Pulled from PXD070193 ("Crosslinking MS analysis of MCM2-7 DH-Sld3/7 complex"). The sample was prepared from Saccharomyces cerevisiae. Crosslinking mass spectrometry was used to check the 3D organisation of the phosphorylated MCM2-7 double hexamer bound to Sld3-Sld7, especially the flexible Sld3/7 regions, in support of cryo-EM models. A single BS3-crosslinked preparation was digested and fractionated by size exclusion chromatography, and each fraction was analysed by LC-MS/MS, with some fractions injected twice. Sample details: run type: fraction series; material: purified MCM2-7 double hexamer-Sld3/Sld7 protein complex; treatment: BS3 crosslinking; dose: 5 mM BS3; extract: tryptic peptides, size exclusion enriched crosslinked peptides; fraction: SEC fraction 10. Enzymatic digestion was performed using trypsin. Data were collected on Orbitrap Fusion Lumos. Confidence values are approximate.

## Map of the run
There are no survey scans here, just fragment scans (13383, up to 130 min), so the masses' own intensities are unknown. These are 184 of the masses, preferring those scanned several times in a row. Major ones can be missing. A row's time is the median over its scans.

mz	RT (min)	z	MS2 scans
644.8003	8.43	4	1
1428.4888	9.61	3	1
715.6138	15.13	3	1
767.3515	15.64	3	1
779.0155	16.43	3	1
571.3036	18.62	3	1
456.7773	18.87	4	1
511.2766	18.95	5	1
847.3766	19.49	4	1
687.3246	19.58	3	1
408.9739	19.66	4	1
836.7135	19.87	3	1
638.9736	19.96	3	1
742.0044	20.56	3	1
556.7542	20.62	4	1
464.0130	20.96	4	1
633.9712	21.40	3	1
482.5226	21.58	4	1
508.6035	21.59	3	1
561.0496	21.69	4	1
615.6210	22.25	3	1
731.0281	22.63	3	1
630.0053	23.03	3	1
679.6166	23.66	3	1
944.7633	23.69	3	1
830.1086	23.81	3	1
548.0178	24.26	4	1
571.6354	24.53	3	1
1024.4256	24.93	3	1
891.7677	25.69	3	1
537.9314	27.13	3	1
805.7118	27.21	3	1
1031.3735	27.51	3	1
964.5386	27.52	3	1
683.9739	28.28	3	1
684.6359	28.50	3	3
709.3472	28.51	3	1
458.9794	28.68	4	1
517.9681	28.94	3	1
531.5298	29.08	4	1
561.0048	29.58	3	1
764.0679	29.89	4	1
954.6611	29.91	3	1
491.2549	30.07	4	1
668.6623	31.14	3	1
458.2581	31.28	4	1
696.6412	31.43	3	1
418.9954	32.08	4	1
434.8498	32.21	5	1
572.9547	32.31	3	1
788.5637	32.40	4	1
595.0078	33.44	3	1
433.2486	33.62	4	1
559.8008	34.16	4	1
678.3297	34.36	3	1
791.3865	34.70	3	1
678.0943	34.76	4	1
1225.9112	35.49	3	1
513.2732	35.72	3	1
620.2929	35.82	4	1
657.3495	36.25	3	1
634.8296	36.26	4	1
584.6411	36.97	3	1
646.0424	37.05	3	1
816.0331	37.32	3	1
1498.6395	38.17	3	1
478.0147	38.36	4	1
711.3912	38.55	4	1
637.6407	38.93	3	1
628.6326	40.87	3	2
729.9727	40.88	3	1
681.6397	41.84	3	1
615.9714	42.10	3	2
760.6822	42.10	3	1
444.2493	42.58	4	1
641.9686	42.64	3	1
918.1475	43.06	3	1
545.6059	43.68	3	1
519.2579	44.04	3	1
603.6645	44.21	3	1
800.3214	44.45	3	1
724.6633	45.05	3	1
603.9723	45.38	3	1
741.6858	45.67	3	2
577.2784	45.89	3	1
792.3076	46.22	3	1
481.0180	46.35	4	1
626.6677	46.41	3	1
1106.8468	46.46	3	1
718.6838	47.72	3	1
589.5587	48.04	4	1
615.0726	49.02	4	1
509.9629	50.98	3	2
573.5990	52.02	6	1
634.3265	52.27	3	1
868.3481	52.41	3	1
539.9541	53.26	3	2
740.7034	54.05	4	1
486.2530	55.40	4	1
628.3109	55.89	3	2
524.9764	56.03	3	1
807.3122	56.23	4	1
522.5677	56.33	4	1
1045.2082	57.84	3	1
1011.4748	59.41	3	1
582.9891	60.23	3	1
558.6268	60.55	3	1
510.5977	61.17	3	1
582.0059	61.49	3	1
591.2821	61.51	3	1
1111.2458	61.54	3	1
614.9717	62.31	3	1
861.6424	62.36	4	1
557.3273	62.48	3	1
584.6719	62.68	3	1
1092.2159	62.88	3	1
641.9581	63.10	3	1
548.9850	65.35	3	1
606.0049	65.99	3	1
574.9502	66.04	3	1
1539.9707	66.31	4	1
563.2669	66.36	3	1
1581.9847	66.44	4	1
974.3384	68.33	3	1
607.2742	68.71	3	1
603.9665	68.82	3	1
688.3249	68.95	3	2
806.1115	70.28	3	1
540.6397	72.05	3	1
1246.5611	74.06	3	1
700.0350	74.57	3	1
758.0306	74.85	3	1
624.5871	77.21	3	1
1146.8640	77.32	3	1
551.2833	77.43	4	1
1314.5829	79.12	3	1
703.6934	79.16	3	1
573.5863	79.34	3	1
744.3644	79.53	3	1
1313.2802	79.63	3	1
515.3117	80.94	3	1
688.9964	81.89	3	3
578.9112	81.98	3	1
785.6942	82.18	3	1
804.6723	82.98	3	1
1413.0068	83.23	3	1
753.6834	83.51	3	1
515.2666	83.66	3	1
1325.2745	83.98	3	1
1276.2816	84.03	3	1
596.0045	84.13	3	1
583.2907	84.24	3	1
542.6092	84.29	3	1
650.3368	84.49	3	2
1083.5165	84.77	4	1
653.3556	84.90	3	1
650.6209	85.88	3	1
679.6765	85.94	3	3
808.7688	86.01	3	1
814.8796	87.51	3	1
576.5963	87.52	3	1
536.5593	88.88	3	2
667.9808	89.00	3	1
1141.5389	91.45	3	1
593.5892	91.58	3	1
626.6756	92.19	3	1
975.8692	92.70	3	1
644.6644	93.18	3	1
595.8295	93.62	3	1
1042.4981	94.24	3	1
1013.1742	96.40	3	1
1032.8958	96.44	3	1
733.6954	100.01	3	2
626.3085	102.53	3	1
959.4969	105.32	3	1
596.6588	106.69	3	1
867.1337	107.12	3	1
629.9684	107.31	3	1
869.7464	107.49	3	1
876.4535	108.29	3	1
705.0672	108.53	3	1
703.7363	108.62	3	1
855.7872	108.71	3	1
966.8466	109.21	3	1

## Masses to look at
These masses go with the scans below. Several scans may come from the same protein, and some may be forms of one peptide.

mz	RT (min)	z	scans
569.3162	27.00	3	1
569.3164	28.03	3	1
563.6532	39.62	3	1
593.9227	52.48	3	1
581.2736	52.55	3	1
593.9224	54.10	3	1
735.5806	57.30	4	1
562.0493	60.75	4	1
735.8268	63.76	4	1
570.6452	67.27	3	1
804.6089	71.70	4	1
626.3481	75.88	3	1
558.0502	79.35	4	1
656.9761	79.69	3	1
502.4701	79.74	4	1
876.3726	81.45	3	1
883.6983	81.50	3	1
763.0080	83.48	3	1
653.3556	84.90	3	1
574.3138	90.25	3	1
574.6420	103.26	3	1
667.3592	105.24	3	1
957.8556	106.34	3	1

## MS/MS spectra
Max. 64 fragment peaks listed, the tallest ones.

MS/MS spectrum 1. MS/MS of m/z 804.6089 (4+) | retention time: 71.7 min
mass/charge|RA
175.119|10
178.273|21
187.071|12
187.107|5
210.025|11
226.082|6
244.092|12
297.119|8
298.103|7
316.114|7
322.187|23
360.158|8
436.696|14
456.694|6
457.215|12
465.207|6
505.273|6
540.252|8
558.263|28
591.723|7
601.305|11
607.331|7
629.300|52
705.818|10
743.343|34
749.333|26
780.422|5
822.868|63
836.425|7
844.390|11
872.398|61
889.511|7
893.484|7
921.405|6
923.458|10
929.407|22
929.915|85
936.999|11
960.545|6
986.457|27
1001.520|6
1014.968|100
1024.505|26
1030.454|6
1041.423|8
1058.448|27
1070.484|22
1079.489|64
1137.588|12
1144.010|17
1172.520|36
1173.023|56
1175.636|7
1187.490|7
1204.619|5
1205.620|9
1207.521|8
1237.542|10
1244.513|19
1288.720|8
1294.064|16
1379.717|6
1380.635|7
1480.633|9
Assignment: REGNTANEGEEGLDVFSWTEEEEREFR
Confidence in the match: 99%
Source protein: DNA replication licensing factor MCM2 (MCM2, P29469)
Assigned peaks: 175.119 -> y(1); 187.071 -> int. EG; 226.082 -> int. NE-H2O; 244.092 -> int. NE; 298.103 -> int. EGE-H2O; 316.114 -> int. EGE; 322.187 -> y(2); 436.696 -> b(8)++; 456.694 -> b(9)-NH3++; 457.215 -> b(4); 465.207 -> b(9)++; 540.252 -> b(5)-H2O; 558.263 -> b(5); 601.305 -> a(6); 607.331 -> y(4); 629.300 -> b(6); 705.818 -> y(10)++; 743.343 -> b(7); 749.333 -> y(11)++; 822.868 -> y(12)++; 921.405 -> y(14)-NH3++; 929.407 -> b(9); 929.915 -> y(14)++; 986.457 -> y(15)++; 1014.968 -> y(16)++; 1030.454 -> a(10); 1041.423 -> b(10)-NH3; 1058.448 -> b(10); 1070.484 -> y(17)-H2O++; 1079.489 -> y(17)++; 1144.010 -> y(18)++; 1172.520 -> y(19)++; 1173.023 -> y(19)++ 13C; 1187.490 -> b(11); 1207.521 -> y(9)-NH3; 1244.513 -> b(12); 1294.064 -> y(21)++; 1480.633 -> y(11)-NH3

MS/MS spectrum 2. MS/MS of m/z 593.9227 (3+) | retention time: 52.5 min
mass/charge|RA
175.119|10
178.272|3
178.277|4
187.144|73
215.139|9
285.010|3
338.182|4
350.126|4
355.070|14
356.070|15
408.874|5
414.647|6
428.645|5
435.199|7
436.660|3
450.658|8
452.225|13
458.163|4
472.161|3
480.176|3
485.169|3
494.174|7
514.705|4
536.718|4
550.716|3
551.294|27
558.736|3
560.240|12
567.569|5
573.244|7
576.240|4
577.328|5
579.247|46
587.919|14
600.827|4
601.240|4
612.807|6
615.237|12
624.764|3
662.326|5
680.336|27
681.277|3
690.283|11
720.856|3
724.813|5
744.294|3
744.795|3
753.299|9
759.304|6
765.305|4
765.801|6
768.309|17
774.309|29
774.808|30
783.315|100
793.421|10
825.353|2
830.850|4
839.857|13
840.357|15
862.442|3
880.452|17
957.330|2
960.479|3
Assignment: TLGEMNSESLEVNYR, carrying a calcium ion in place of two protons (+37.947 Da) at an undetermined site
Confidence in the match: 90%
Source protein: DNA replication licensing factor MCM2 (MCM2, P29469)
Assigned peaks: 175.119 -> y(1); 187.144 -> a(2); 215.139 -> b(2); 338.182 -> y(2); 435.199 -> y(3)-NH3; 452.225 -> y(3); 551.294 -> y(4); 558.736 -> y(9)-H2O++; 560.240 -> y(14)+++; 587.919 -> precursor-H2O+++; 624.764 -> y(10)++; 662.326 -> y(5)-H2O; 680.336 -> y(5); 681.277 -> y(11)-H2O++; 690.283 -> y(11)++; 774.309 -> y(13)-H2O++; 774.808 -> y(13)-NH3++; 783.315 -> y(13)++; 793.421 -> y(6); 830.850 -> y(14)-H2O++; 839.857 -> y(14)++; 840.357 -> y(14)++ 13C; 862.442 -> y(7)-H2O; 880.452 -> y(7)

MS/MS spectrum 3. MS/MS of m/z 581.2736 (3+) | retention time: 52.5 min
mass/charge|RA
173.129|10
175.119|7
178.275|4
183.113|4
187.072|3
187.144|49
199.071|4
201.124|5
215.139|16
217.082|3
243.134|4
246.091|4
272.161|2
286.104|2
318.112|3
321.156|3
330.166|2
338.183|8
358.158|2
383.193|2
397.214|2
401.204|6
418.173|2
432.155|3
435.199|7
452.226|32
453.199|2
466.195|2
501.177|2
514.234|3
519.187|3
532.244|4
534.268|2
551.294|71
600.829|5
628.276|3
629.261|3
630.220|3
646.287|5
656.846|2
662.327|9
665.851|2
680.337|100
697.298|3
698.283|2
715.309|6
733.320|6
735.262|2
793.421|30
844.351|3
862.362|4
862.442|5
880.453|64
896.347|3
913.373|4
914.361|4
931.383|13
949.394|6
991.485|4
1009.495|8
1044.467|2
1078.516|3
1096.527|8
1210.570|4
Compared with scan 2, this peptide measures about 37.95 Da lighter. Shared peaks include that scan's b(2), y(1), y(2), y(3), y(4), y(5), y(6) and y(7).
Assignment: TLGEMNSESLEVNYR
Confidence in the match: 99%
Source protein: DNA replication licensing factor MCM2 (MCM2, P29469)
Assigned peaks: 173.129 -> int. SL-CO; 175.119 -> y(1); 183.113 -> int. SL-H2O; 187.072 -> int. GE; 187.144 -> a(2); 199.071 -> int. SE-H2O; 201.124 -> int. SL; 215.139 -> b(2); 217.082 -> int. SE; 243.134 -> int. LE; 246.091 -> int. MN; 272.161 -> b(3); 318.112 -> int. GEM; 321.156 -> y(2)-NH3; 330.166 -> int. ESL; 338.183 -> y(2); 383.193 -> b(4)-H2O; 397.214 -> y(6)++; 401.204 -> b(4); 432.155 -> int. GEMN; 435.199 -> y(3)-NH3; 452.226 -> y(3); 514.234 -> b(5)-H2O; 532.244 -> b(5); 534.268 -> y(4)-NH3; 551.294 -> y(4); 628.276 -> b(6)-H2O; 629.261 -> b(6)-NH3; 646.287 -> b(6); 662.327 -> y(5)-H2O; 680.337 -> y(5); 715.309 -> b(7)-H2O; 733.320 -> b(7); 793.421 -> y(6); 844.351 -> b(8)-H2O; 862.362 -> b(8); 862.442 -> y(7)-H2O; 880.453 -> y(7); 931.383 -> b(9)-H2O; 949.394 -> b(9); 991.485 -> y(8)-H2O; 1009.495 -> y(8); 1044.467 -> b(10)-H2O; 1078.516 -> y(9)-H2O; 1096.527 -> y(9); 1210.570 -> y(10)

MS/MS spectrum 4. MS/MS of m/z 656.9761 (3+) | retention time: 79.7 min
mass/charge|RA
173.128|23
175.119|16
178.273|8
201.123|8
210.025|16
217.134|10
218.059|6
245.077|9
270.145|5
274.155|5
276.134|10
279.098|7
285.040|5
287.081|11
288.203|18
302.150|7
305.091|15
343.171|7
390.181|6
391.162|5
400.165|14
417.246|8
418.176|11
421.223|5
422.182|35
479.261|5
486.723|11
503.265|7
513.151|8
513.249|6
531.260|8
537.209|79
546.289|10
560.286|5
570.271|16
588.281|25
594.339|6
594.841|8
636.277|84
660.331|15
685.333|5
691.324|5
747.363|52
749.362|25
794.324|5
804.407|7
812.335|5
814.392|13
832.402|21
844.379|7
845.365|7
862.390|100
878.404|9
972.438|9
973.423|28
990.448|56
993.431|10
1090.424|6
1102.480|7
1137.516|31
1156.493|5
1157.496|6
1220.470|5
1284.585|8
Assignment: C[+57.0215]GSILGPFFQDSNEEIR
Confidence in the match: 99%
Source protein: DNA replication licensing factor MCM2 (MCM2, P29469)
Assigned peaks: 173.128 -> int. SI-CO; 175.119 -> y(1); 201.123 -> int. SI; 218.059 -> b(2); 276.134 -> int. FQ; 287.081 -> b(3)-H2O; 288.203 -> y(2); 302.150 -> int. GPF; 305.091 -> b(3); 390.181 -> a(4); 391.162 -> int. FQD; 400.165 -> b(4)-H2O; 417.246 -> y(3); 418.176 -> b(4); 486.723 -> y(8)-H2O++; 503.265 -> a(5); 513.249 -> b(5)-H2O; 531.260 -> b(5); 546.289 -> y(4); 560.286 -> a(6); 570.271 -> b(6)-H2O; 588.281 -> b(6); 660.331 -> y(5); 685.333 -> b(7); 691.324 -> y(11)++; 747.363 -> y(6); 804.407 -> a(8); 814.392 -> b(8)-H2O; 832.402 -> b(8); 844.379 -> y(7)-H2O; 845.365 -> y(7)-NH3; 862.390 -> y(7); 972.438 -> y(8)-H2O; 973.423 -> y(8)-NH3; 990.448 -> y(8); 1137.516 -> y(9); 1284.585 -> y(10)

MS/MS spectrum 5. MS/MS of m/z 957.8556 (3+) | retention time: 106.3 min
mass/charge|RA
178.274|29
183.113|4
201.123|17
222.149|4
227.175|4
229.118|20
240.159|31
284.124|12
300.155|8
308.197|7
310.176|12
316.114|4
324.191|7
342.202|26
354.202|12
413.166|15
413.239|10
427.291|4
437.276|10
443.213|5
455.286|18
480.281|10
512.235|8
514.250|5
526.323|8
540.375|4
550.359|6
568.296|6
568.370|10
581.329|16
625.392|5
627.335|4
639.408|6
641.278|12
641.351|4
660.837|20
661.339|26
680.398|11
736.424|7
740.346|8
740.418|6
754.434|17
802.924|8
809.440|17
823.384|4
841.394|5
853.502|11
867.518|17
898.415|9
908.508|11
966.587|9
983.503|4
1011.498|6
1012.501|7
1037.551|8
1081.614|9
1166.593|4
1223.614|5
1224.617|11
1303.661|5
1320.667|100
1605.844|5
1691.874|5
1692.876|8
Assignment: REVILLADLVDVSKPGEEVEVTGIYK
Confidence in the match: 90%
Source protein: DNA replication licensing factor MCM2 (MCM2, P29469)
Assigned peaks: 284.124 -> int. PGE; 300.155 -> int. LAD; 310.176 -> y(2); 316.114 -> int. GEE; 324.191 -> int. EVI-H2O; 342.202 -> int. EVI; 413.166 -> int. PGEE; 413.239 -> int. LLAD; 443.213 -> int. DLVD; 455.286 -> int. EVIL; 480.281 -> y(4); 512.235 -> int. PGEEV; 581.329 -> y(5); 641.278 -> int. PGEEVE; 660.837 -> y(12)++; 661.339 -> y(12)++ 13C; 680.398 -> y(6); 809.440 -> y(7); 853.502 -> b(16)++; 908.508 -> y(8); 1037.551 -> y(9); 1166.593 -> y(10); 1223.614 -> y(11); 1320.667 -> y(12)

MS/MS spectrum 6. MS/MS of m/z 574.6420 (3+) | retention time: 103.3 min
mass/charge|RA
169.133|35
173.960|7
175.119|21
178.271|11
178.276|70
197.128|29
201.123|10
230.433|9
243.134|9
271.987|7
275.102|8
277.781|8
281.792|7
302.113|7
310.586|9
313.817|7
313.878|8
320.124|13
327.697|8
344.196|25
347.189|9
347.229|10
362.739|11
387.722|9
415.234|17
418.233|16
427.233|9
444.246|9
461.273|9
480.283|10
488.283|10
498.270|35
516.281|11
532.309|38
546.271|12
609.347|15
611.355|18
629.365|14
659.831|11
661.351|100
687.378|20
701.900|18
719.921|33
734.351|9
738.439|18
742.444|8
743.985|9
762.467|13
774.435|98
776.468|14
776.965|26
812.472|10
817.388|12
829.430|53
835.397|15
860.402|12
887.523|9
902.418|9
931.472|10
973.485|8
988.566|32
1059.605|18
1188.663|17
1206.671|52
Assignment: N[+0.9840]GFPVFATIIEANSIK
Confidence in the match: 90%
Source protein: DNA replication licensing factor MCM2 (MCM2, P29469)
Assigned peaks: 169.133 -> int. PV-CO; 197.128 -> int. PV; 201.123 -> int. SI; 243.134 -> int. IE; 302.113 -> b(3)-H2O; 320.124 -> b(3); 344.196 -> int. FPV; 347.229 -> y(3); 387.722 -> y(7)++; 415.234 -> int. PVFA; 444.246 -> y(4)-NH3; 461.273 -> y(4); 516.281 -> int. PVFAT; 532.309 -> y(5); 629.365 -> int. PVFATI; 661.351 -> y(6); 701.900 -> y(13)++; 734.351 -> b(7); 774.435 -> y(7); 817.388 -> b(8)-H2O; 835.397 -> b(8); 887.523 -> y(8); 988.566 -> y(9); 1059.605 -> y(10); 1188.663 -> y(11)-H2O; 1206.671 -> y(11)

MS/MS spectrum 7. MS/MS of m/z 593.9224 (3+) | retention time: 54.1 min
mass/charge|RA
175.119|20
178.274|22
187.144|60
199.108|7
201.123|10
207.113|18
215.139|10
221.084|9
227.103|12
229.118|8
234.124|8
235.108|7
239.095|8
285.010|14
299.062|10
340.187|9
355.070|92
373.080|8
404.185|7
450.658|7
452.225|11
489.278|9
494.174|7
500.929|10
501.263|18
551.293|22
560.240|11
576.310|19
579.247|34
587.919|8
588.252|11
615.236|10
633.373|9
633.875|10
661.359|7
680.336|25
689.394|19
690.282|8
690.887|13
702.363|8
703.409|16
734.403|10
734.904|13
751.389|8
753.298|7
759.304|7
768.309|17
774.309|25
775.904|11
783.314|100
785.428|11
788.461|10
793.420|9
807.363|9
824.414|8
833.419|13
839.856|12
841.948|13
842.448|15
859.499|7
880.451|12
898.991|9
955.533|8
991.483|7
The same precursor as scan 2, but 2 min later. Shared peaks include scan 2's y(4), y(5), y(6), y(7), y(11)++, y(13)++, y(14)++ and y(14)+++.
Assignment: TLGEMNSESLEVNYR plus a calcium ion in place of two protons (+37.947 Da), site not determined
Confidence in the match: 90%
Source protein: DNA replication licensing factor MCM2 (MCM2, P29469)
Assigned peaks: 175.119 -> y(1); 187.144 -> a(2); 215.139 -> b(2); 452.225 -> y(3); 551.293 -> y(4); 560.240 -> y(14)+++; 587.919 -> precursor-H2O+++; 588.252 -> precursor-NH3+++; 680.336 -> y(5); 690.282 -> y(11)++; 774.309 -> y(13)-H2O++; 783.314 -> y(13)++; 793.420 -> y(6); 839.856 -> y(14)++; 880.451 -> y(7)

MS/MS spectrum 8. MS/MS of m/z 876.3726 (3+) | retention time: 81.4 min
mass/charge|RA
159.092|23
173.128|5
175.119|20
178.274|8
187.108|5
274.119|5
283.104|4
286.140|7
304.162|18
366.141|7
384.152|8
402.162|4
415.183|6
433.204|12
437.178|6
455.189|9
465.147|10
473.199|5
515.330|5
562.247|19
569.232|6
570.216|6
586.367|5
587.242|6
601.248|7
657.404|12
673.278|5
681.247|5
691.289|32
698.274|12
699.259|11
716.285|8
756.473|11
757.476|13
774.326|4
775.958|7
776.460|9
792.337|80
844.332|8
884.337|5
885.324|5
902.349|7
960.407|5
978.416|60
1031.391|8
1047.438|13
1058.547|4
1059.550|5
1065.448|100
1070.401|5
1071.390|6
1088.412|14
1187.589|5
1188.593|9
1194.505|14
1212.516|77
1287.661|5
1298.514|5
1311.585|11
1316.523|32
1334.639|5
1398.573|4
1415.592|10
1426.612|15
Assignment: EGNTANEGEEGLDVFSWTEEEER
Confidence in the match: 99%
Source protein: DNA replication licensing factor MCM2 (MCM2, P29469)
Assigned peaks: 159.092 -> imm(W); 175.119 -> y(1); 274.119 -> int. SW; 283.104 -> b(3)-H2O; 286.140 -> int. GLD; 304.162 -> y(2); 384.152 -> b(4)-H2O; 402.162 -> b(4); 415.183 -> int. EGLD; 433.204 -> y(3); 455.189 -> b(5)-H2O; 473.199 -> b(5); 562.247 -> y(4); 569.232 -> b(6)-H2O; 570.216 -> b(6)-NH3; 587.242 -> b(6); 673.278 -> y(5)-H2O; 691.289 -> y(5); 698.274 -> b(7)-H2O; 699.259 -> b(7)-NH3; 716.285 -> b(7); 774.326 -> y(6)-H2O; 792.337 -> y(6); 884.337 -> b(9)-H2O; 885.324 -> b(9)-NH3; 902.349 -> b(9); 960.407 -> y(7)-H2O; 978.416 -> y(7); 1031.391 -> b(10); 1047.438 -> y(8)-H2O; 1065.448 -> y(8); 1070.401 -> b(11)-H2O; 1071.390 -> b(11)-NH3; 1088.412 -> b(11); 1194.505 -> y(9)-H2O; 1212.516 -> y(9); 1298.514 -> b(13)-H2O; 1311.585 -> y(10); 1316.523 -> b(13); 1398.573 -> b(14)-NH3; 1415.592 -> b(14); 1426.612 -> y(11)

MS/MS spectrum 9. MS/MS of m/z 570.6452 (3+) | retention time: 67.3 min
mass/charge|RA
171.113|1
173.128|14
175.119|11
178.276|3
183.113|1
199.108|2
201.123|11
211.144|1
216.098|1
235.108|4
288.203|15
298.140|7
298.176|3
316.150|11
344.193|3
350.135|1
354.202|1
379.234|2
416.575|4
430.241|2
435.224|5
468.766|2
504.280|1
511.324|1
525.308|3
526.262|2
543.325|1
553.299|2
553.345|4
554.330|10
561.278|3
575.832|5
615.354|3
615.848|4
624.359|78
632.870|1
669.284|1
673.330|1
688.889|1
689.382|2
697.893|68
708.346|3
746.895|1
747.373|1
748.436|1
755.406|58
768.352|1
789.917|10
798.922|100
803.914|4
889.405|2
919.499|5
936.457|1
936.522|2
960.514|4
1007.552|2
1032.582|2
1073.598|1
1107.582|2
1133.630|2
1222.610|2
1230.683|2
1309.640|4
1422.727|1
Assignment: ISDFPTIYSLRELR
Confidence in the match: 99%
Source protein: DNA replication licensing factor MCM2 (MCM2, P29469)
Assigned peaks: 171.113 -> int. PT-CO; 173.128 -> a(2); 175.119 -> y(1); 183.113 -> b(2)-H2O; 199.108 -> int. PT; 201.123 -> b(2); 288.203 -> y(2); 298.140 -> b(3)-H2O; 316.150 -> b(3); 350.135 -> int. SDF; 468.766 -> y(7)++; 525.308 -> y(8)++; 575.832 -> y(9)++; 615.354 -> y(10)-H2O++; 615.848 -> y(10)-NH3++; 624.359 -> y(10)++; 688.889 -> y(11)-H2O++; 689.382 -> y(11)-NH3++; 697.893 -> y(11)++; 746.895 -> y(12)-NH3++; 755.406 -> y(12)++; 789.917 -> y(13)-H2O++; 798.922 -> y(13)++; 919.499 -> y(7)-NH3; 936.522 -> y(7); 1032.582 -> y(8)-NH3; 1133.630 -> y(9)-NH3; 1230.683 -> y(10)-NH3; 1422.727 -> b(12)

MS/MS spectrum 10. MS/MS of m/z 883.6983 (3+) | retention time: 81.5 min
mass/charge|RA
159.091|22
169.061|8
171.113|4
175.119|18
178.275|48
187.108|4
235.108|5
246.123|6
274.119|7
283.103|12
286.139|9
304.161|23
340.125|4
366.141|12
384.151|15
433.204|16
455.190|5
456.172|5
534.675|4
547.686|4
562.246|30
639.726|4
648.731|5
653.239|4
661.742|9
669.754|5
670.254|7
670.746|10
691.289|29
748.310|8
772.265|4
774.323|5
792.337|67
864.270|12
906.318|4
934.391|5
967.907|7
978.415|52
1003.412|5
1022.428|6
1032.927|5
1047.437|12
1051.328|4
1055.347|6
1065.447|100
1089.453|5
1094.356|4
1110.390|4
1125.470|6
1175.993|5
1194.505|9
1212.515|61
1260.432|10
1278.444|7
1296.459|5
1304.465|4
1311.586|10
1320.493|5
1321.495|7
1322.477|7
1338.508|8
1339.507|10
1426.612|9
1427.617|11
Compared with scan 8, the neutral mass is about 21.98 Da heavier. The peaks in common include scan 8's y(4), y(5), y(6), y(7), y(8), y(9), y(10) and y(11). Shifted by that mass: that scan's b(11) to 1110.390, b(13) to 1338.508.
Assignment: EGNTANEGEEGLDVFSWTEEEER with a sodium ion in place of a proton (+21.982 Da) (unlocalised)
Confidence in the match: 90%
Source protein: DNA replication licensing factor MCM2 (MCM2, P29469)
Assigned peaks: 159.091 -> imm(W); 169.061 -> b(2)-H2O; 171.113 -> int. GL; 175.119 -> y(1); 235.108 -> int. FS; 246.123 -> int. SW-CO; 274.119 -> int. SW; 283.103 -> b(3)-H2O; 286.139 -> int. GLD; 304.161 -> y(2); 384.151 -> b(4)-H2O; 433.204 -> y(3); 455.190 -> b(5)-H2O; 456.172 -> b(5)-NH3; 562.246 -> y(4); 691.289 -> y(5); 774.323 -> y(6)-H2O; 792.337 -> y(6); 906.318 -> b(9)-H2O; 978.415 -> y(7); 1047.437 -> y(8)-H2O; 1065.447 -> y(8); 1110.390 -> b(11); 1194.505 -> y(9)-H2O; 1212.515 -> y(9); 1311.586 -> y(10); 1320.493 -> b(13)-H2O; 1321.495 -> b(13)-H2O 13C; 1338.508 -> b(13); 1339.507 -> b(13) 13C; 1426.612 -> y(11); 1427.617 -> y(11) 13C

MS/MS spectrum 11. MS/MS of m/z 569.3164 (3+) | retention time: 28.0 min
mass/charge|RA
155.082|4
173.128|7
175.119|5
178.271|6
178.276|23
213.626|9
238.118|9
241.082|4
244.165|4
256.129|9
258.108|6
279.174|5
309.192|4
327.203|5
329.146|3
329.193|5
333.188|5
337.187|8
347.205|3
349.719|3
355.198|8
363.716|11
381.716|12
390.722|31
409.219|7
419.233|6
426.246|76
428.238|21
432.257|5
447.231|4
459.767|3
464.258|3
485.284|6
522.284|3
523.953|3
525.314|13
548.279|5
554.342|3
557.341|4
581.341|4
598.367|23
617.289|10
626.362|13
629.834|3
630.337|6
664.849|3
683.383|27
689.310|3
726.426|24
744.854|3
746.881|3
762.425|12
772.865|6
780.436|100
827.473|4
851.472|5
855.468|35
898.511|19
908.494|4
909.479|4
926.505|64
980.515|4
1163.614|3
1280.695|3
Assignment: QRVTLQEAPGTVPPGR
Confidence in the match: 99%
Source protein: DNA replication licensing factor MCM2 (MCM2, P29469)
Assigned peaks: 155.082 -> int. PG; 175.119 -> y(1); 213.626 -> y(4)++; 238.118 -> int. PGT-H2O; 256.129 -> int. PGT; 258.108 -> int. QE; 329.146 -> int. QEA; 329.193 -> y(3); 333.188 -> y(7)-H2O++; 355.198 -> int. PGTV; 363.716 -> b(6)++; 381.716 -> y(8)-H2O++; 390.722 -> y(8)++; 409.219 -> y(4)-NH3; 419.233 -> b(7)-H2O++; 426.246 -> y(4); 428.238 -> b(7)++; 485.284 -> b(4); 525.314 -> y(5); 581.341 -> b(5)-NH3; 598.367 -> b(5); 626.362 -> y(6); 683.383 -> y(7); 726.426 -> b(6); 762.425 -> y(8)-H2O; 780.436 -> y(8); 827.473 -> a(7); 851.472 -> y(9); 855.468 -> b(7); 898.511 -> a(8); 908.494 -> b(8)-H2O; 909.479 -> b(8)-NH3; 926.505 -> b(8); 980.515 -> y(10); 1163.614 -> b(11)-H2O; 1280.695 -> b(12)

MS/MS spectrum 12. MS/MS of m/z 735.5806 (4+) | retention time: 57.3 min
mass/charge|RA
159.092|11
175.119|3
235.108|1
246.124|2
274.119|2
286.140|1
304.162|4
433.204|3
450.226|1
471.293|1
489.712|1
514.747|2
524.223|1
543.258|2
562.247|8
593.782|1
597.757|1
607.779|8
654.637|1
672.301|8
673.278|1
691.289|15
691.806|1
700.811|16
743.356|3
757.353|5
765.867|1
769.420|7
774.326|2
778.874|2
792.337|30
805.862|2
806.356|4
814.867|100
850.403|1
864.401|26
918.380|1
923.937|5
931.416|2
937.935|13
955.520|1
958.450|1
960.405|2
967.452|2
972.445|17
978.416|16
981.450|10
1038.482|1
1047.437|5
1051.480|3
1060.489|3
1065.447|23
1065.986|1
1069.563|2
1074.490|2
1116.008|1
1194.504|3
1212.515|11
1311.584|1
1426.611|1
Compared with scan 8, this peptide measures about 312.20 Da heavier. Recurring here: that scan's y(4), y(5), y(6), y(7), y(8), y(9), y(10) and y(11).
Assignment: RREGNTANEGEEGLDVFSWTEEEER
Confidence in the match: 99%
Source protein: DNA replication licensing factor MCM2 (MCM2, P29469)
Assigned peaks: 159.092 -> imm(W); 175.119 -> y(1); 235.108 -> int. FS; 246.124 -> int. SW-CO; 274.119 -> int. SW; 286.140 -> int. GLD; 304.162 -> y(2); 433.204 -> y(3); 450.226 -> b(8)++; 489.712 -> y(7)++; 514.747 -> b(9)++; 524.223 -> y(8)-H2O++; 543.258 -> b(10)++; 562.247 -> y(4); 597.757 -> y(9)-H2O++; 607.779 -> b(11)++; 654.637 -> b(18)+++; 672.301 -> b(12)++; 673.278 -> y(5)-H2O; 691.289 -> y(5); 691.806 -> b(13)-H2O++; 700.811 -> b(13)++; 757.353 -> b(14)++; 774.326 -> y(6)-H2O; 792.337 -> y(6); 805.862 -> b(15)-H2O++; 806.356 -> b(15)-NH3++; 814.867 -> b(15)++; 864.401 -> b(16)++; 937.935 -> b(17)++; 960.405 -> y(7)-H2O; 972.445 -> b(18)-H2O++; 978.416 -> y(7); 981.450 -> b(18)++; 1047.437 -> y(8)-H2O; 1065.447 -> y(8); 1065.986 -> b(19)-NH3++; 1074.490 -> b(19)++; 1116.008 -> b(20)-H2O++; 1194.504 -> y(9)-H2O; 1212.515 -> y(9); 1311.584 -> y(10); 1426.611 -> y(11)

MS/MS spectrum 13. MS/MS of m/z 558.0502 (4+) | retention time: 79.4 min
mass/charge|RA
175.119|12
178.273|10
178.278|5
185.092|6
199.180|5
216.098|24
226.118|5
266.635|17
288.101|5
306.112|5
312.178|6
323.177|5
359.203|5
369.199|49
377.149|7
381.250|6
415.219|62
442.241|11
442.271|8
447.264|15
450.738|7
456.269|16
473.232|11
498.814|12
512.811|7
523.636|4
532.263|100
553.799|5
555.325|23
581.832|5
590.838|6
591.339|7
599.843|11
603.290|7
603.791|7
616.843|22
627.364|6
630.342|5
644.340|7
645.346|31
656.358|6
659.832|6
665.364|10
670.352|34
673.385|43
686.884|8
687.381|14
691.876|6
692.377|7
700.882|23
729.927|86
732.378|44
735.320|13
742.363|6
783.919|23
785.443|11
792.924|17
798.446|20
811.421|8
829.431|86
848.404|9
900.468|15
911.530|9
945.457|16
Assignment: DRGIIDKIISSMAPSIYGHR
Confidence in the match: 99%
Source protein: DNA replication licensing factor MCM2 (MCM2, P29469)
Assigned peaks: 175.119 -> y(1); 185.092 -> int. PS; 266.635 -> y(4)++; 288.101 -> int. SSM-H2O; 306.112 -> int. SSM; 312.178 -> y(2); 323.177 -> y(5)++; 369.199 -> y(3); 377.149 -> int. SSMA; 415.219 -> y(7)++; 442.241 -> b(4); 447.264 -> b(8)-H2O++; 450.738 -> y(8)++; 456.269 -> b(8)++; 512.811 -> b(9)++; 532.263 -> y(4); 553.799 -> precursor-NH3++++; 555.325 -> b(5); 590.838 -> b(11)-H2O++; 591.339 -> b(11)-H2O++ 13C; 599.843 -> b(11)++; 603.290 -> y(11)++; 603.791 -> y(11)++ 13C; 645.346 -> y(5); 656.358 -> b(12)-H2O++; 659.832 -> y(12)++; 665.364 -> b(12)++; 670.352 -> b(6); 691.876 -> b(13)-H2O++; 692.377 -> b(13)-H2O++ 13C; 700.882 -> b(13)++; 732.378 -> y(6); 783.919 -> b(15)-H2O++; 792.924 -> b(15)++; 798.446 -> b(7); 811.421 -> y(7)-H2O; 829.431 -> y(7); 900.468 -> y(8); 911.530 -> b(8)

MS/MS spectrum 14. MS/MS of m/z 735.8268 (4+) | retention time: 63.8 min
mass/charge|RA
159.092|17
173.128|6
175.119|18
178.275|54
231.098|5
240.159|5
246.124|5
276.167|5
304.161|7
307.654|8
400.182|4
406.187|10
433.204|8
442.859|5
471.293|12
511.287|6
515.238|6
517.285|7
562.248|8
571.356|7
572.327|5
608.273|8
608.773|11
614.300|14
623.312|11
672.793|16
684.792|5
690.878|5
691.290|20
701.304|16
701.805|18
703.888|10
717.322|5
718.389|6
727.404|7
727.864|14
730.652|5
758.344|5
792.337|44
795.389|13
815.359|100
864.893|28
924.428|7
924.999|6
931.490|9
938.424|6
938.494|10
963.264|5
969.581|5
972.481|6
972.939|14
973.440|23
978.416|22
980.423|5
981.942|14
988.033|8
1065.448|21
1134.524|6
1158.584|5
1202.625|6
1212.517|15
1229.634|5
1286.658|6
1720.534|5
Compared with scan 12, this peptide measures about 0.98 Da heavier. The peaks in common include scan 12's y(2), y(3), y(4), y(5), y(6), y(7), y(8) and y(9). Moved by the same mass, divided by the ion's charge: scan 12's b(9)++ to 515.238, b(11)++ to 608.273, b(12)++ to 672.793, b(13)++ to 701.304, b(15)++ to 815.359.
Assignment: RREGN[+0.9840]TANEGEEGLDVFSWTEEEER
Confidence in the match: 90%
Source protein: DNA replication licensing factor MCM2 (MCM2, P29469)
Assigned peaks: 159.092 -> imm(W); 175.119 -> y(1); 231.098 -> int. TE; 304.161 -> y(2); 307.654 -> b(5)++; 433.204 -> y(3); 515.238 -> b(9)++; 562.248 -> y(4); 608.273 -> b(11)++; 608.773 -> b(11)++ 13C; 614.300 -> b(5); 672.793 -> b(12)++; 691.290 -> y(5); 701.304 -> b(13)++; 701.805 -> b(13)++ 13C; 792.337 -> y(6); 815.359 -> b(15)++; 864.893 -> b(16)++; 938.424 -> b(17)++; 972.939 -> b(18)-H2O++; 973.440 -> b(18)-H2O++ 13C; 978.416 -> y(7); 981.942 -> b(18)++; 1065.448 -> y(8); 1212.517 -> y(9)

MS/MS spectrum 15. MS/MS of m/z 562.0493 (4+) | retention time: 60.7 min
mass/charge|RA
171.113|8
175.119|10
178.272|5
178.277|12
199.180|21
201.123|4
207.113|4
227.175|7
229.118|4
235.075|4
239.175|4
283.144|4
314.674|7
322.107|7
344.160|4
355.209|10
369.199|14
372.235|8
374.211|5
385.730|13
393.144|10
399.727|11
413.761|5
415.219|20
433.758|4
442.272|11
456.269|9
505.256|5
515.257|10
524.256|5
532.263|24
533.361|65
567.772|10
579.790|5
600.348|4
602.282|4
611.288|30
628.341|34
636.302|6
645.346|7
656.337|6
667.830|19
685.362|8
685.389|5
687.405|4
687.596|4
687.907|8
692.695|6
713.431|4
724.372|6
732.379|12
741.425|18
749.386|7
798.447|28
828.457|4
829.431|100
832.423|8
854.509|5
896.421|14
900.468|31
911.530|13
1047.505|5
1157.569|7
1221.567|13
Compared with scan 13, the neutral mass is about 16.00 Da heavier. Recurring here: that scan's y(1), y(3), y(4), y(5), y(6), y(7), y(7)++ and y(8). Moved by the same mass, divided by the ion's charge: scan 13's y(11)++ to 611.288, y(12)++ to 667.830.
Assignment: DRGIIDKIISSM[+15.9949]APSIYGHR
Confidence in the match: 99%
Source protein: DNA replication licensing factor MCM2 (MCM2, P29469)
Assigned peaks: 171.113 -> int. GI; 175.119 -> y(1); 199.180 -> int. II-CO; 201.123 -> int. IS; 227.175 -> int. II; 229.118 -> int. ID; 235.075 -> int. SM[+15.9949]; 322.107 -> int. SSM[+15.9949]; 369.199 -> y(3); 393.144 -> int. SSM[+15.9949]A; 399.727 -> b(7)++; 415.219 -> y(7)++; 456.269 -> b(8)++; 524.256 -> y(9)++; 532.263 -> y(4); 567.772 -> y(10)++; 602.282 -> y(11)-H2O++; 611.288 -> y(11)++; 645.346 -> y(5); 667.830 -> y(12)++; 724.372 -> y(13)++; 732.379 -> y(6); 798.447 -> b(7); 829.431 -> y(7); 900.468 -> y(8); 911.530 -> b(8); 1047.505 -> y(9); 1157.569 -> y(11)-CH4SO; 1221.567 -> y(11)

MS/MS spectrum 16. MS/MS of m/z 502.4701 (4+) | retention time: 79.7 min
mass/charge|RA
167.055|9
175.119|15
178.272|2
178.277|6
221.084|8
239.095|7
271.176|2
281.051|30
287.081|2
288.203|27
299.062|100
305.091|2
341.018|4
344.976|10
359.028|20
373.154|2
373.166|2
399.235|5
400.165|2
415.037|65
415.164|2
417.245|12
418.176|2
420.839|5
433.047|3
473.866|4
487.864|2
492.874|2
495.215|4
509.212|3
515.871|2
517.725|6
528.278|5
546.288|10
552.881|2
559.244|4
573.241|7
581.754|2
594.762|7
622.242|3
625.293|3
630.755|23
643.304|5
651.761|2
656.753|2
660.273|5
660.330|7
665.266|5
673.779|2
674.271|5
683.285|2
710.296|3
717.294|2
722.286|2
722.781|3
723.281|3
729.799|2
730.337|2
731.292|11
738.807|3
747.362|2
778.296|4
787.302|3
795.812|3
Compared with scan 4, this peptide measures about 37.94 Da heavier. The peaks in common include scan 4's b(3), b(4), y(1), y(2), y(3), y(4), y(5) and y(6). Shifted by that mass, divided by the ion's charge: scan 4's y(11)++ to 710.296.
Assignment: C[+57.0215]GSILGPFFQDSNEEIR, carrying a calcium ion in place of two protons (+37.947 Da) at an undetermined site
Confidence in the match: 90%
Source protein: DNA replication licensing factor MCM2 (MCM2, P29469)
Assigned peaks: 175.119 -> y(1); 271.176 -> y(2)-NH3; 287.081 -> b(3)-H2O; 288.203 -> y(2); 305.091 -> b(3); 399.235 -> y(3)-H2O; 400.165 -> b(4)-H2O; 417.245 -> y(3); 418.176 -> b(4); 528.278 -> y(4)-H2O; 546.288 -> y(4); 643.304 -> y(5)-NH3; 660.330 -> y(5); 710.296 -> y(11)++; 729.799 -> y(12)-H2O++; 730.337 -> y(6)-NH3; 738.807 -> y(12)++; 747.362 -> y(6)

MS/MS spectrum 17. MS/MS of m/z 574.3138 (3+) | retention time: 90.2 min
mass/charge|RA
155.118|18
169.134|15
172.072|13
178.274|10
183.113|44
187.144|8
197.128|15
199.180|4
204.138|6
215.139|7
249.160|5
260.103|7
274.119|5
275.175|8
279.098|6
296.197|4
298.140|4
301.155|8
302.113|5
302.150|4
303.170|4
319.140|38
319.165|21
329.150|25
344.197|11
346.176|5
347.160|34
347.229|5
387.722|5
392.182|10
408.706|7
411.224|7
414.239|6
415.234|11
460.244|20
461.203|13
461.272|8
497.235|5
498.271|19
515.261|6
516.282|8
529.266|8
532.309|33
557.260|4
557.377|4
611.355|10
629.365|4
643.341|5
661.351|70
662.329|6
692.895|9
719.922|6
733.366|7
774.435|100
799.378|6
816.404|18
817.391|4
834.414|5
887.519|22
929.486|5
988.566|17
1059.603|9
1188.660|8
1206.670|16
Relative to scan 6, the neutral mass is about 0.98 Da lighter. The peaks in common include scan 6's y(5), y(6), y(7), y(7)++, y(8), y(9), y(10) and y(11). Moved by the same mass: scan 6's b(3) to 319.140, b(7) to 733.366, b(8) to 834.414.
Assignment: NGFPVFATIIEANSIK
Confidence in the match: 99%
Source protein: DNA replication licensing factor MCM2 (MCM2, P29469)
Assigned peaks: 169.134 -> int. PV-CO; 172.072 -> b(2); 187.144 -> int. TI-CO; 197.128 -> int. PV; 215.139 -> int. TI; 302.113 -> b(3)-NH3; 302.150 -> int. GFP; 319.140 -> b(3); 344.197 -> int. FPV; 347.229 -> y(3); 387.722 -> y(7)++; 415.234 -> int. PVFA; 461.272 -> y(4); 515.261 -> b(5); 516.282 -> int. PVFAT; 532.309 -> y(5); 629.365 -> int. PVFATI; 643.341 -> y(6)-H2O; 661.351 -> y(6); 662.329 -> b(6); 692.895 -> y(13)-H2O++; 733.366 -> b(7); 774.435 -> y(7); 816.404 -> b(8)-H2O; 817.391 -> b(8)-NH3; 834.414 -> b(8); 887.519 -> y(8); 929.486 -> b(9)-H2O; 988.566 -> y(9); 1059.603 -> y(10); 1188.660 -> y(11)-H2O; 1206.670 -> y(11)

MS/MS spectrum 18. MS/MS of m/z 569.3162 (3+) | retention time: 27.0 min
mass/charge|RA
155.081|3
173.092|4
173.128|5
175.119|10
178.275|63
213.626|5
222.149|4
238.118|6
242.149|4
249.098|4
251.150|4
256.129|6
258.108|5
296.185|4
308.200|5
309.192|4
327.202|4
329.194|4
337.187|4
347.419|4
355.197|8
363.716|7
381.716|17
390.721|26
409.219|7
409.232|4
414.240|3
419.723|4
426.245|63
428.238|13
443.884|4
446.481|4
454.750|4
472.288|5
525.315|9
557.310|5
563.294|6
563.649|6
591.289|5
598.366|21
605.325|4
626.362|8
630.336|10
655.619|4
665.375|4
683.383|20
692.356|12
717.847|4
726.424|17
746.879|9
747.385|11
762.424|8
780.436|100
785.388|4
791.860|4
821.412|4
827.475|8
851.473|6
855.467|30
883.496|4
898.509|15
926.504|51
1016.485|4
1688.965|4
Same precursor as scan 11. The peaks in common include that scan's y(4), y(4)++, y(5), y(6), y(7), y(8), y(8)++ and y(9).
Assignment: QRVTLQEAPGTVPPGR
Confidence in the match: 98%
Source protein: DNA replication licensing factor MCM2 (MCM2, P29469)
Assigned peaks: 155.081 -> int. PG; 175.119 -> y(1); 213.626 -> y(4)++; 238.118 -> int. PGT-H2O; 242.149 -> int. LQ; 256.129 -> int. PGT; 258.108 -> int. QE; 329.194 -> y(3); 355.197 -> int. PGTV; 363.716 -> b(6)++; 381.716 -> y(8)-H2O++; 390.721 -> y(8)++; 409.219 -> y(4)-NH3; 419.723 -> b(7)-NH3++; 426.245 -> y(4); 428.238 -> b(7)++; 454.750 -> b(8)-H2O++; 525.315 -> y(5); 598.366 -> b(5); 626.362 -> y(6); 665.375 -> y(7)-H2O; 683.383 -> y(7); 726.424 -> b(6); 762.424 -> y(8)-H2O; 780.436 -> y(8); 827.475 -> a(7); 851.473 -> y(9); 855.467 -> b(7); 898.509 -> a(8); 926.504 -> b(8)

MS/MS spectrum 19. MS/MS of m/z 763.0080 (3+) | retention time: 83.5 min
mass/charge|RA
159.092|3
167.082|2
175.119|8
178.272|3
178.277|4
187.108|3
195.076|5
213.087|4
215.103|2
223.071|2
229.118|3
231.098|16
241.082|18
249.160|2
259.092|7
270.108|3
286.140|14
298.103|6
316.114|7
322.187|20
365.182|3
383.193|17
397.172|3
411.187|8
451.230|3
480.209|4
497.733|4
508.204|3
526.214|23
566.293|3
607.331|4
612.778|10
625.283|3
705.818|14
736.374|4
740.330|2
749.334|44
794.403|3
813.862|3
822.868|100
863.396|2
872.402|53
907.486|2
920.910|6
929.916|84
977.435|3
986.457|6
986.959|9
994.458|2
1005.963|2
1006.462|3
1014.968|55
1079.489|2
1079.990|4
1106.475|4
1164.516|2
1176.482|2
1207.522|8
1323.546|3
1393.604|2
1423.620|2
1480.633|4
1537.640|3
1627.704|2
Compared with scan 1, this peptide measures about 928.40 Da lighter. Shared peaks include scan 1's y(4), y(10)++, y(11)++, y(12)++, y(14)++, y(15)++, y(16)++ and y(17)++. Moved by the same mass: that scan's b(11) to 259.092 (b(2) here), b(12) to 316.114 (b(3) here).
Assignment: EEGLDVFSWTEEEEREFR
Confidence in the match: 99%
Source protein: DNA replication licensing factor MCM2 (MCM2, P29469)
Assigned peaks: 159.092 -> imm(W); 175.119 -> y(1); 187.108 -> int. DV-CO; 215.103 -> int. DV; 229.118 -> int. LD; 231.098 -> a(2); 241.082 -> b(2)-H2O; 259.092 -> b(2); 286.140 -> int. GLD; 298.103 -> b(3)-H2O; 316.114 -> b(3); 322.187 -> y(2); 411.187 -> b(4)-H2O; 451.230 -> y(3); 497.733 -> y(7)++; 526.214 -> b(5)-H2O; 607.331 -> y(4); 612.778 -> y(9)++; 625.283 -> b(6)-H2O; 705.818 -> y(10)++; 736.374 -> y(5); 740.330 -> y(11)-H2O++; 749.334 -> y(11)++; 813.862 -> y(12)-H2O++; 822.868 -> y(12)++; 863.396 -> y(13)-H2O++; 872.402 -> y(13)++; 920.910 -> y(14)-H2O++; 929.916 -> y(14)++; 977.435 -> y(7)-NH3; 986.457 -> y(15)++; 986.959 -> y(15)++ 13C; 994.458 -> y(7); 1005.963 -> y(16)-H2O++; 1006.462 -> y(16)-NH3++; 1014.968 -> y(16)++; 1079.489 -> y(17)++; 1079.990 -> y(17)++ 13C; 1106.475 -> y(8)-NH3; 1164.516 -> b(10); 1207.522 -> y(9)-NH3; 1393.604 -> y(10)-NH3; 1480.633 -> y(11)-NH3; 1627.704 -> y(12)-NH3

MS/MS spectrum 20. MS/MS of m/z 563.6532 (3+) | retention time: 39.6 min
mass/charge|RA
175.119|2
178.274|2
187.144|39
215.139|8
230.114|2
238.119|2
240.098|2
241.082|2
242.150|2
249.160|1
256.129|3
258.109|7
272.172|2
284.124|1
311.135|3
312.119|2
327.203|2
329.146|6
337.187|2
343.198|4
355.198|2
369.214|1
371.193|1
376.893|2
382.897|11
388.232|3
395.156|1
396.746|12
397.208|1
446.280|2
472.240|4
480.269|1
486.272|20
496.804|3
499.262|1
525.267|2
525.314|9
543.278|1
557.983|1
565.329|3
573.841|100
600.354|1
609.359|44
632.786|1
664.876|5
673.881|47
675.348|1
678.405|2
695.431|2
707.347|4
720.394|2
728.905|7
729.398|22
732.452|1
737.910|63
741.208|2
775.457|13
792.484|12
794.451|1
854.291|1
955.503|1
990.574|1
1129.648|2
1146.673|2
Assignment: TLQEAPGTVPPGRLPR
Confidence in the match: 99%
Source protein: DNA replication licensing factor MCM2 (MCM2, P29469)
Assigned peaks: 175.119 -> y(1); 187.144 -> a(2); 215.139 -> b(2); 230.114 -> int. QE-CO; 238.119 -> int. PGT-H2O; 240.098 -> int. QE-H2O; 242.150 -> int. LQ; 256.129 -> int. PGT; 258.109 -> int. QE; 272.172 -> y(2); 311.135 -> int. QEA-H2O; 329.146 -> int. QEA; 343.198 -> b(3); 355.198 -> int. PGTV; 371.193 -> int. LQE; 388.232 -> y(7)-NH3++; 396.746 -> y(7)++; 446.280 -> y(8)++; 472.240 -> b(4); 496.804 -> y(9)++; 525.267 -> b(5)-H2O; 525.314 -> y(10)++; 543.278 -> b(5); 557.983 -> precursor-NH3+++; 565.329 -> y(11)-NH3++; 573.841 -> y(11)++; 600.354 -> y(12)-H2O++; 609.359 -> y(12)++; 664.876 -> y(13)-H2O++; 673.881 -> y(13)++; 678.405 -> y(6)-NH3; 695.431 -> y(6); 728.905 -> y(14)-H2O++; 729.398 -> y(14)-NH3++; 737.910 -> y(14)++; 775.457 -> y(7)-NH3; 792.484 -> y(7); 794.451 -> y(15)++; 1129.648 -> y(11)-NH3; 1146.673 -> y(11)

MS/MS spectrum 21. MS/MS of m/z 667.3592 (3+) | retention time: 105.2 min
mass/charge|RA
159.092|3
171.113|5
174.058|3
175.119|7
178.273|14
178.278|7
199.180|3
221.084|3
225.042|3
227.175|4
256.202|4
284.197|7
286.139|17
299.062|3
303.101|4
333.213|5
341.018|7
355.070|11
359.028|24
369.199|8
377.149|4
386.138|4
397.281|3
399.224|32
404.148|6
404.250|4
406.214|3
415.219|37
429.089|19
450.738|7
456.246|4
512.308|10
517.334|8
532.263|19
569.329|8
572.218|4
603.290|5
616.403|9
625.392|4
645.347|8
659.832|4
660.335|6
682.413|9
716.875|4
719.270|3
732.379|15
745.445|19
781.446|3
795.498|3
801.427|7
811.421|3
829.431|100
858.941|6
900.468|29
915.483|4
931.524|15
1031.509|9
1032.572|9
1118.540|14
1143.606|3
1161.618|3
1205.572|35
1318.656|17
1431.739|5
Relative to scan 13, the neutral mass is about 229.12 Da lighter. The peaks in common include that scan's y(5), y(6), y(7), y(7)++, y(8), y(8)++, y(11)++ and y(12)++. Shifted by that mass: that scan's b(7) to 569.329 (b(5) here), b(8) to 682.413 (b(6) here).
Assignment: GIIDK[+42.0106]IISSMAPSIYGHR
Confidence in the match: 90%
Source protein: DNA replication licensing factor MCM2 (MCM2, P29469)
Assigned peaks: 171.113 -> b(2); 175.119 -> y(1); 199.180 -> int. II-CO; 227.175 -> int. II; 256.202 -> a(3); 284.197 -> b(3); 286.139 -> int. DK[+42.0106]; 369.199 -> y(3); 377.149 -> int. SSMA; 397.281 -> int. K[+42.0106]II; 399.224 -> b(4); 406.214 -> y(7)-H2O++; 415.219 -> y(7)++; 450.738 -> y(8)++; 512.308 -> int. IIDK[+42.0106]; 532.263 -> y(4); 569.329 -> b(5); 603.290 -> y(11)++; 645.347 -> y(5); 659.832 -> y(12)++; 660.335 -> y(12)++ 13C; 682.413 -> b(6); 732.379 -> y(6); 795.498 -> b(7); 801.427 -> y(14)++; 811.421 -> y(7)-H2O; 829.431 -> y(7); 858.941 -> y(15)++; 900.468 -> y(8); 915.483 -> y(16)++; 1031.509 -> y(9); 1118.540 -> y(10); 1205.572 -> y(11); 1318.656 -> y(12); 1431.739 -> y(13)

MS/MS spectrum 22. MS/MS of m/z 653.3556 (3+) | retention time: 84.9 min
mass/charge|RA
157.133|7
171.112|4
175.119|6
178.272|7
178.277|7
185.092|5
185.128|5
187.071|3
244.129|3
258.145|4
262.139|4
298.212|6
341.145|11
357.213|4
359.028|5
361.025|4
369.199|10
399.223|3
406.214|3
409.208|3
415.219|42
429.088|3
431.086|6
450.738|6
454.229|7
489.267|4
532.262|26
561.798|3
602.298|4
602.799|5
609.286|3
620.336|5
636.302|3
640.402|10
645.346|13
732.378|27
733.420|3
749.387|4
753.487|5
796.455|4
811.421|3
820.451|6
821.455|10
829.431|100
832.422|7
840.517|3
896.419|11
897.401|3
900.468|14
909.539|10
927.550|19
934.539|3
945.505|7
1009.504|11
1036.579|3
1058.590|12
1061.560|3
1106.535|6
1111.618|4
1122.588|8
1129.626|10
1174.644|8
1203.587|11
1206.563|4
Compared with scan 21, the neutral mass is about 42.01 Da lighter. The peaks in common include that scan's y(3), y(4), y(5), y(6), y(7), y(7)++, y(8) and y(8)++. Shifted by that mass: scan 21's b(6) to 640.402, b(7) to 753.487.
Assignment: GIIDKIISSMAPSIYGHR
Confidence in the match: 99%
Source protein: DNA replication licensing factor MCM2 (MCM2, P29469)
Assigned peaks: 171.112 -> b(2); 175.119 -> y(1); 185.092 -> int. PS; 244.129 -> int. DK; 357.213 -> int. IDK; 369.199 -> y(3); 399.223 -> b(4); 406.214 -> y(7)-H2O++; 415.219 -> y(7)++; 450.738 -> y(8)++; 532.262 -> y(4); 640.402 -> b(6); 645.346 -> y(5); 732.378 -> y(6); 753.487 -> b(7); 811.421 -> y(7)-H2O; 829.431 -> y(7); 840.517 -> b(8); 900.468 -> y(8); 909.539 -> b(9)-H2O; 927.550 -> b(9); 1058.590 -> b(10); 1111.618 -> b(11)-H2O; 1129.626 -> b(11)

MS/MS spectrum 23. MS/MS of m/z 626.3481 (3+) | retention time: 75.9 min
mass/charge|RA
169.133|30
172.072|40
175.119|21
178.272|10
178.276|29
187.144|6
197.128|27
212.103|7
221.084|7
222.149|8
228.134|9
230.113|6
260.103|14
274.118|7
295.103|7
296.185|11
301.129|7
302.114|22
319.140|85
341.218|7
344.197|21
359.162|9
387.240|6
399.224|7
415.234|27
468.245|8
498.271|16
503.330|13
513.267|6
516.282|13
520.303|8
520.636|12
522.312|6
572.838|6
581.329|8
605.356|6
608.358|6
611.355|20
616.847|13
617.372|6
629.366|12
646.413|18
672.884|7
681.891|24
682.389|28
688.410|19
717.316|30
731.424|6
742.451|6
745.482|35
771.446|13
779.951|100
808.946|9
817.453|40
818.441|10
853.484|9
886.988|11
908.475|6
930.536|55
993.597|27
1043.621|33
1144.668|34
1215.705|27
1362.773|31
Against scan 17, the neutral mass is about 156.10 Da heavier. Recurring here: that scan's b(2) and b(3). Moved by the same mass: that scan's y(3) to 503.330 (y(4) here), y(4) to 617.372 (y(5) here), y(5) to 688.410 (y(6) here), y(6) to 817.453 (y(7) here), y(7) to 930.536 (y(8) here).
Assignment: NGFPVFATIIEANSIKR
Confidence in the match: 99%
Source protein: DNA replication licensing factor MCM2 (MCM2, P29469)
Assigned peaks: 169.133 -> int. PV-CO; 172.072 -> b(2); 175.119 -> y(1); 197.128 -> int. PV; 301.129 -> b(3)-H2O; 302.114 -> b(3)-NH3; 319.140 -> b(3); 344.197 -> int. FPV; 415.234 -> int. PVFA; 503.330 -> y(4); 516.282 -> int. PVFAT; 520.303 -> y(14)+++; 520.636 -> y(14)+++ 13C; 522.312 -> y(9)++; 572.838 -> y(10)++; 608.358 -> y(11)++; 617.372 -> y(5); 629.366 -> int. PVFATI; 672.884 -> y(12)-H2O++; 681.891 -> y(12)++; 682.389 -> y(12)++ 13C; 688.410 -> y(6); 731.424 -> y(13)++; 779.951 -> y(14)++; 817.453 -> y(7); 853.484 -> y(15)++; 930.536 -> y(8); 1043.621 -> y(9); 1144.668 -> y(10); 1215.705 -> y(11); 1362.773 -> y(12)

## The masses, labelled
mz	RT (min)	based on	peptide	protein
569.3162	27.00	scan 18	QRVTLQEAPGTVPPGR	MCM2
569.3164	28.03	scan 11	QRVTLQEAPGTVPPGR	MCM2
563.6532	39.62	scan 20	TLQEAPGTVPPGRLPR	MCM2
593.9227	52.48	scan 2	TLGEMNSESLEVNYR plus a calcium ion in place of two protons (+37.947 Da), site not determined	MCM2
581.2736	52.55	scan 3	TLGEMNSESLEVNYR	MCM2
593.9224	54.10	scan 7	TLGEMNSESLEVNYR with a calcium ion in place of two protons (+37.947 Da) (unlocalised)	MCM2
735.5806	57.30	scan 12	RREGNTANEGEEGLDVFSWTEEEER	MCM2
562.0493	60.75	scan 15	DRGIIDKIISSM[+15.9949]APSIYGHR	MCM2
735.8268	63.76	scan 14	RREGN[+0.9840]TANEGEEGLDVFSWTEEEER	MCM2
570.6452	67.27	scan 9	ISDFPTIYSLRELR	MCM2
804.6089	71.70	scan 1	REGNTANEGEEGLDVFSWTEEEEREFR	MCM2
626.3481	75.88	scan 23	NGFPVFATIIEANSIKR	MCM2
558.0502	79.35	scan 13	DRGIIDKIISSMAPSIYGHR	MCM2
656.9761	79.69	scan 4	C[+57.0215]GSILGPFFQDSNEEIR	MCM2
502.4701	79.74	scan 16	C[+57.0215]GSILGPFFQDSNEEIR, carrying a calcium ion in place of two protons (+37.947 Da) at an undetermined site	MCM2
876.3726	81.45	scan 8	EGNTANEGEEGLDVFSWTEEEER	MCM2
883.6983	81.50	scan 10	EGNTANEGEEGLDVFSWTEEEER, carrying a sodium ion in place of a proton (+21.982 Da) at an undetermined site	MCM2
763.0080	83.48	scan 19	EEGLDVFSWTEEEEREFR	MCM2
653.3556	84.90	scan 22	GIIDKIISSMAPSIYGHR	MCM2
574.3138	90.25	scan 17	NGFPVFATIIEANSIK	MCM2
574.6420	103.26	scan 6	N[+0.9840]GFPVFATIIEANSIK	MCM2
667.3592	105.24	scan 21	GIIDK[+42.0106]IISSMAPSIYGHR	MCM2
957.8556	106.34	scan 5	REVILLADLVDVSKPGEEVEVTGIYK	MCM2

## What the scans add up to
- Scans 1, 2, 3, 4, 5, 6, 7, 8, 9, 10, 11, 12, 13, 14, 15, 16, 17, 18, 19, 20, 21, 22 and 23: 14 peptides of DNA replication licensing factor MCM2 (MCM2, P29469). These scans cover residues 233-247, 297-310, 344-360, 386-404, 406-431, 442-485 and 490-509 of its 868 residues.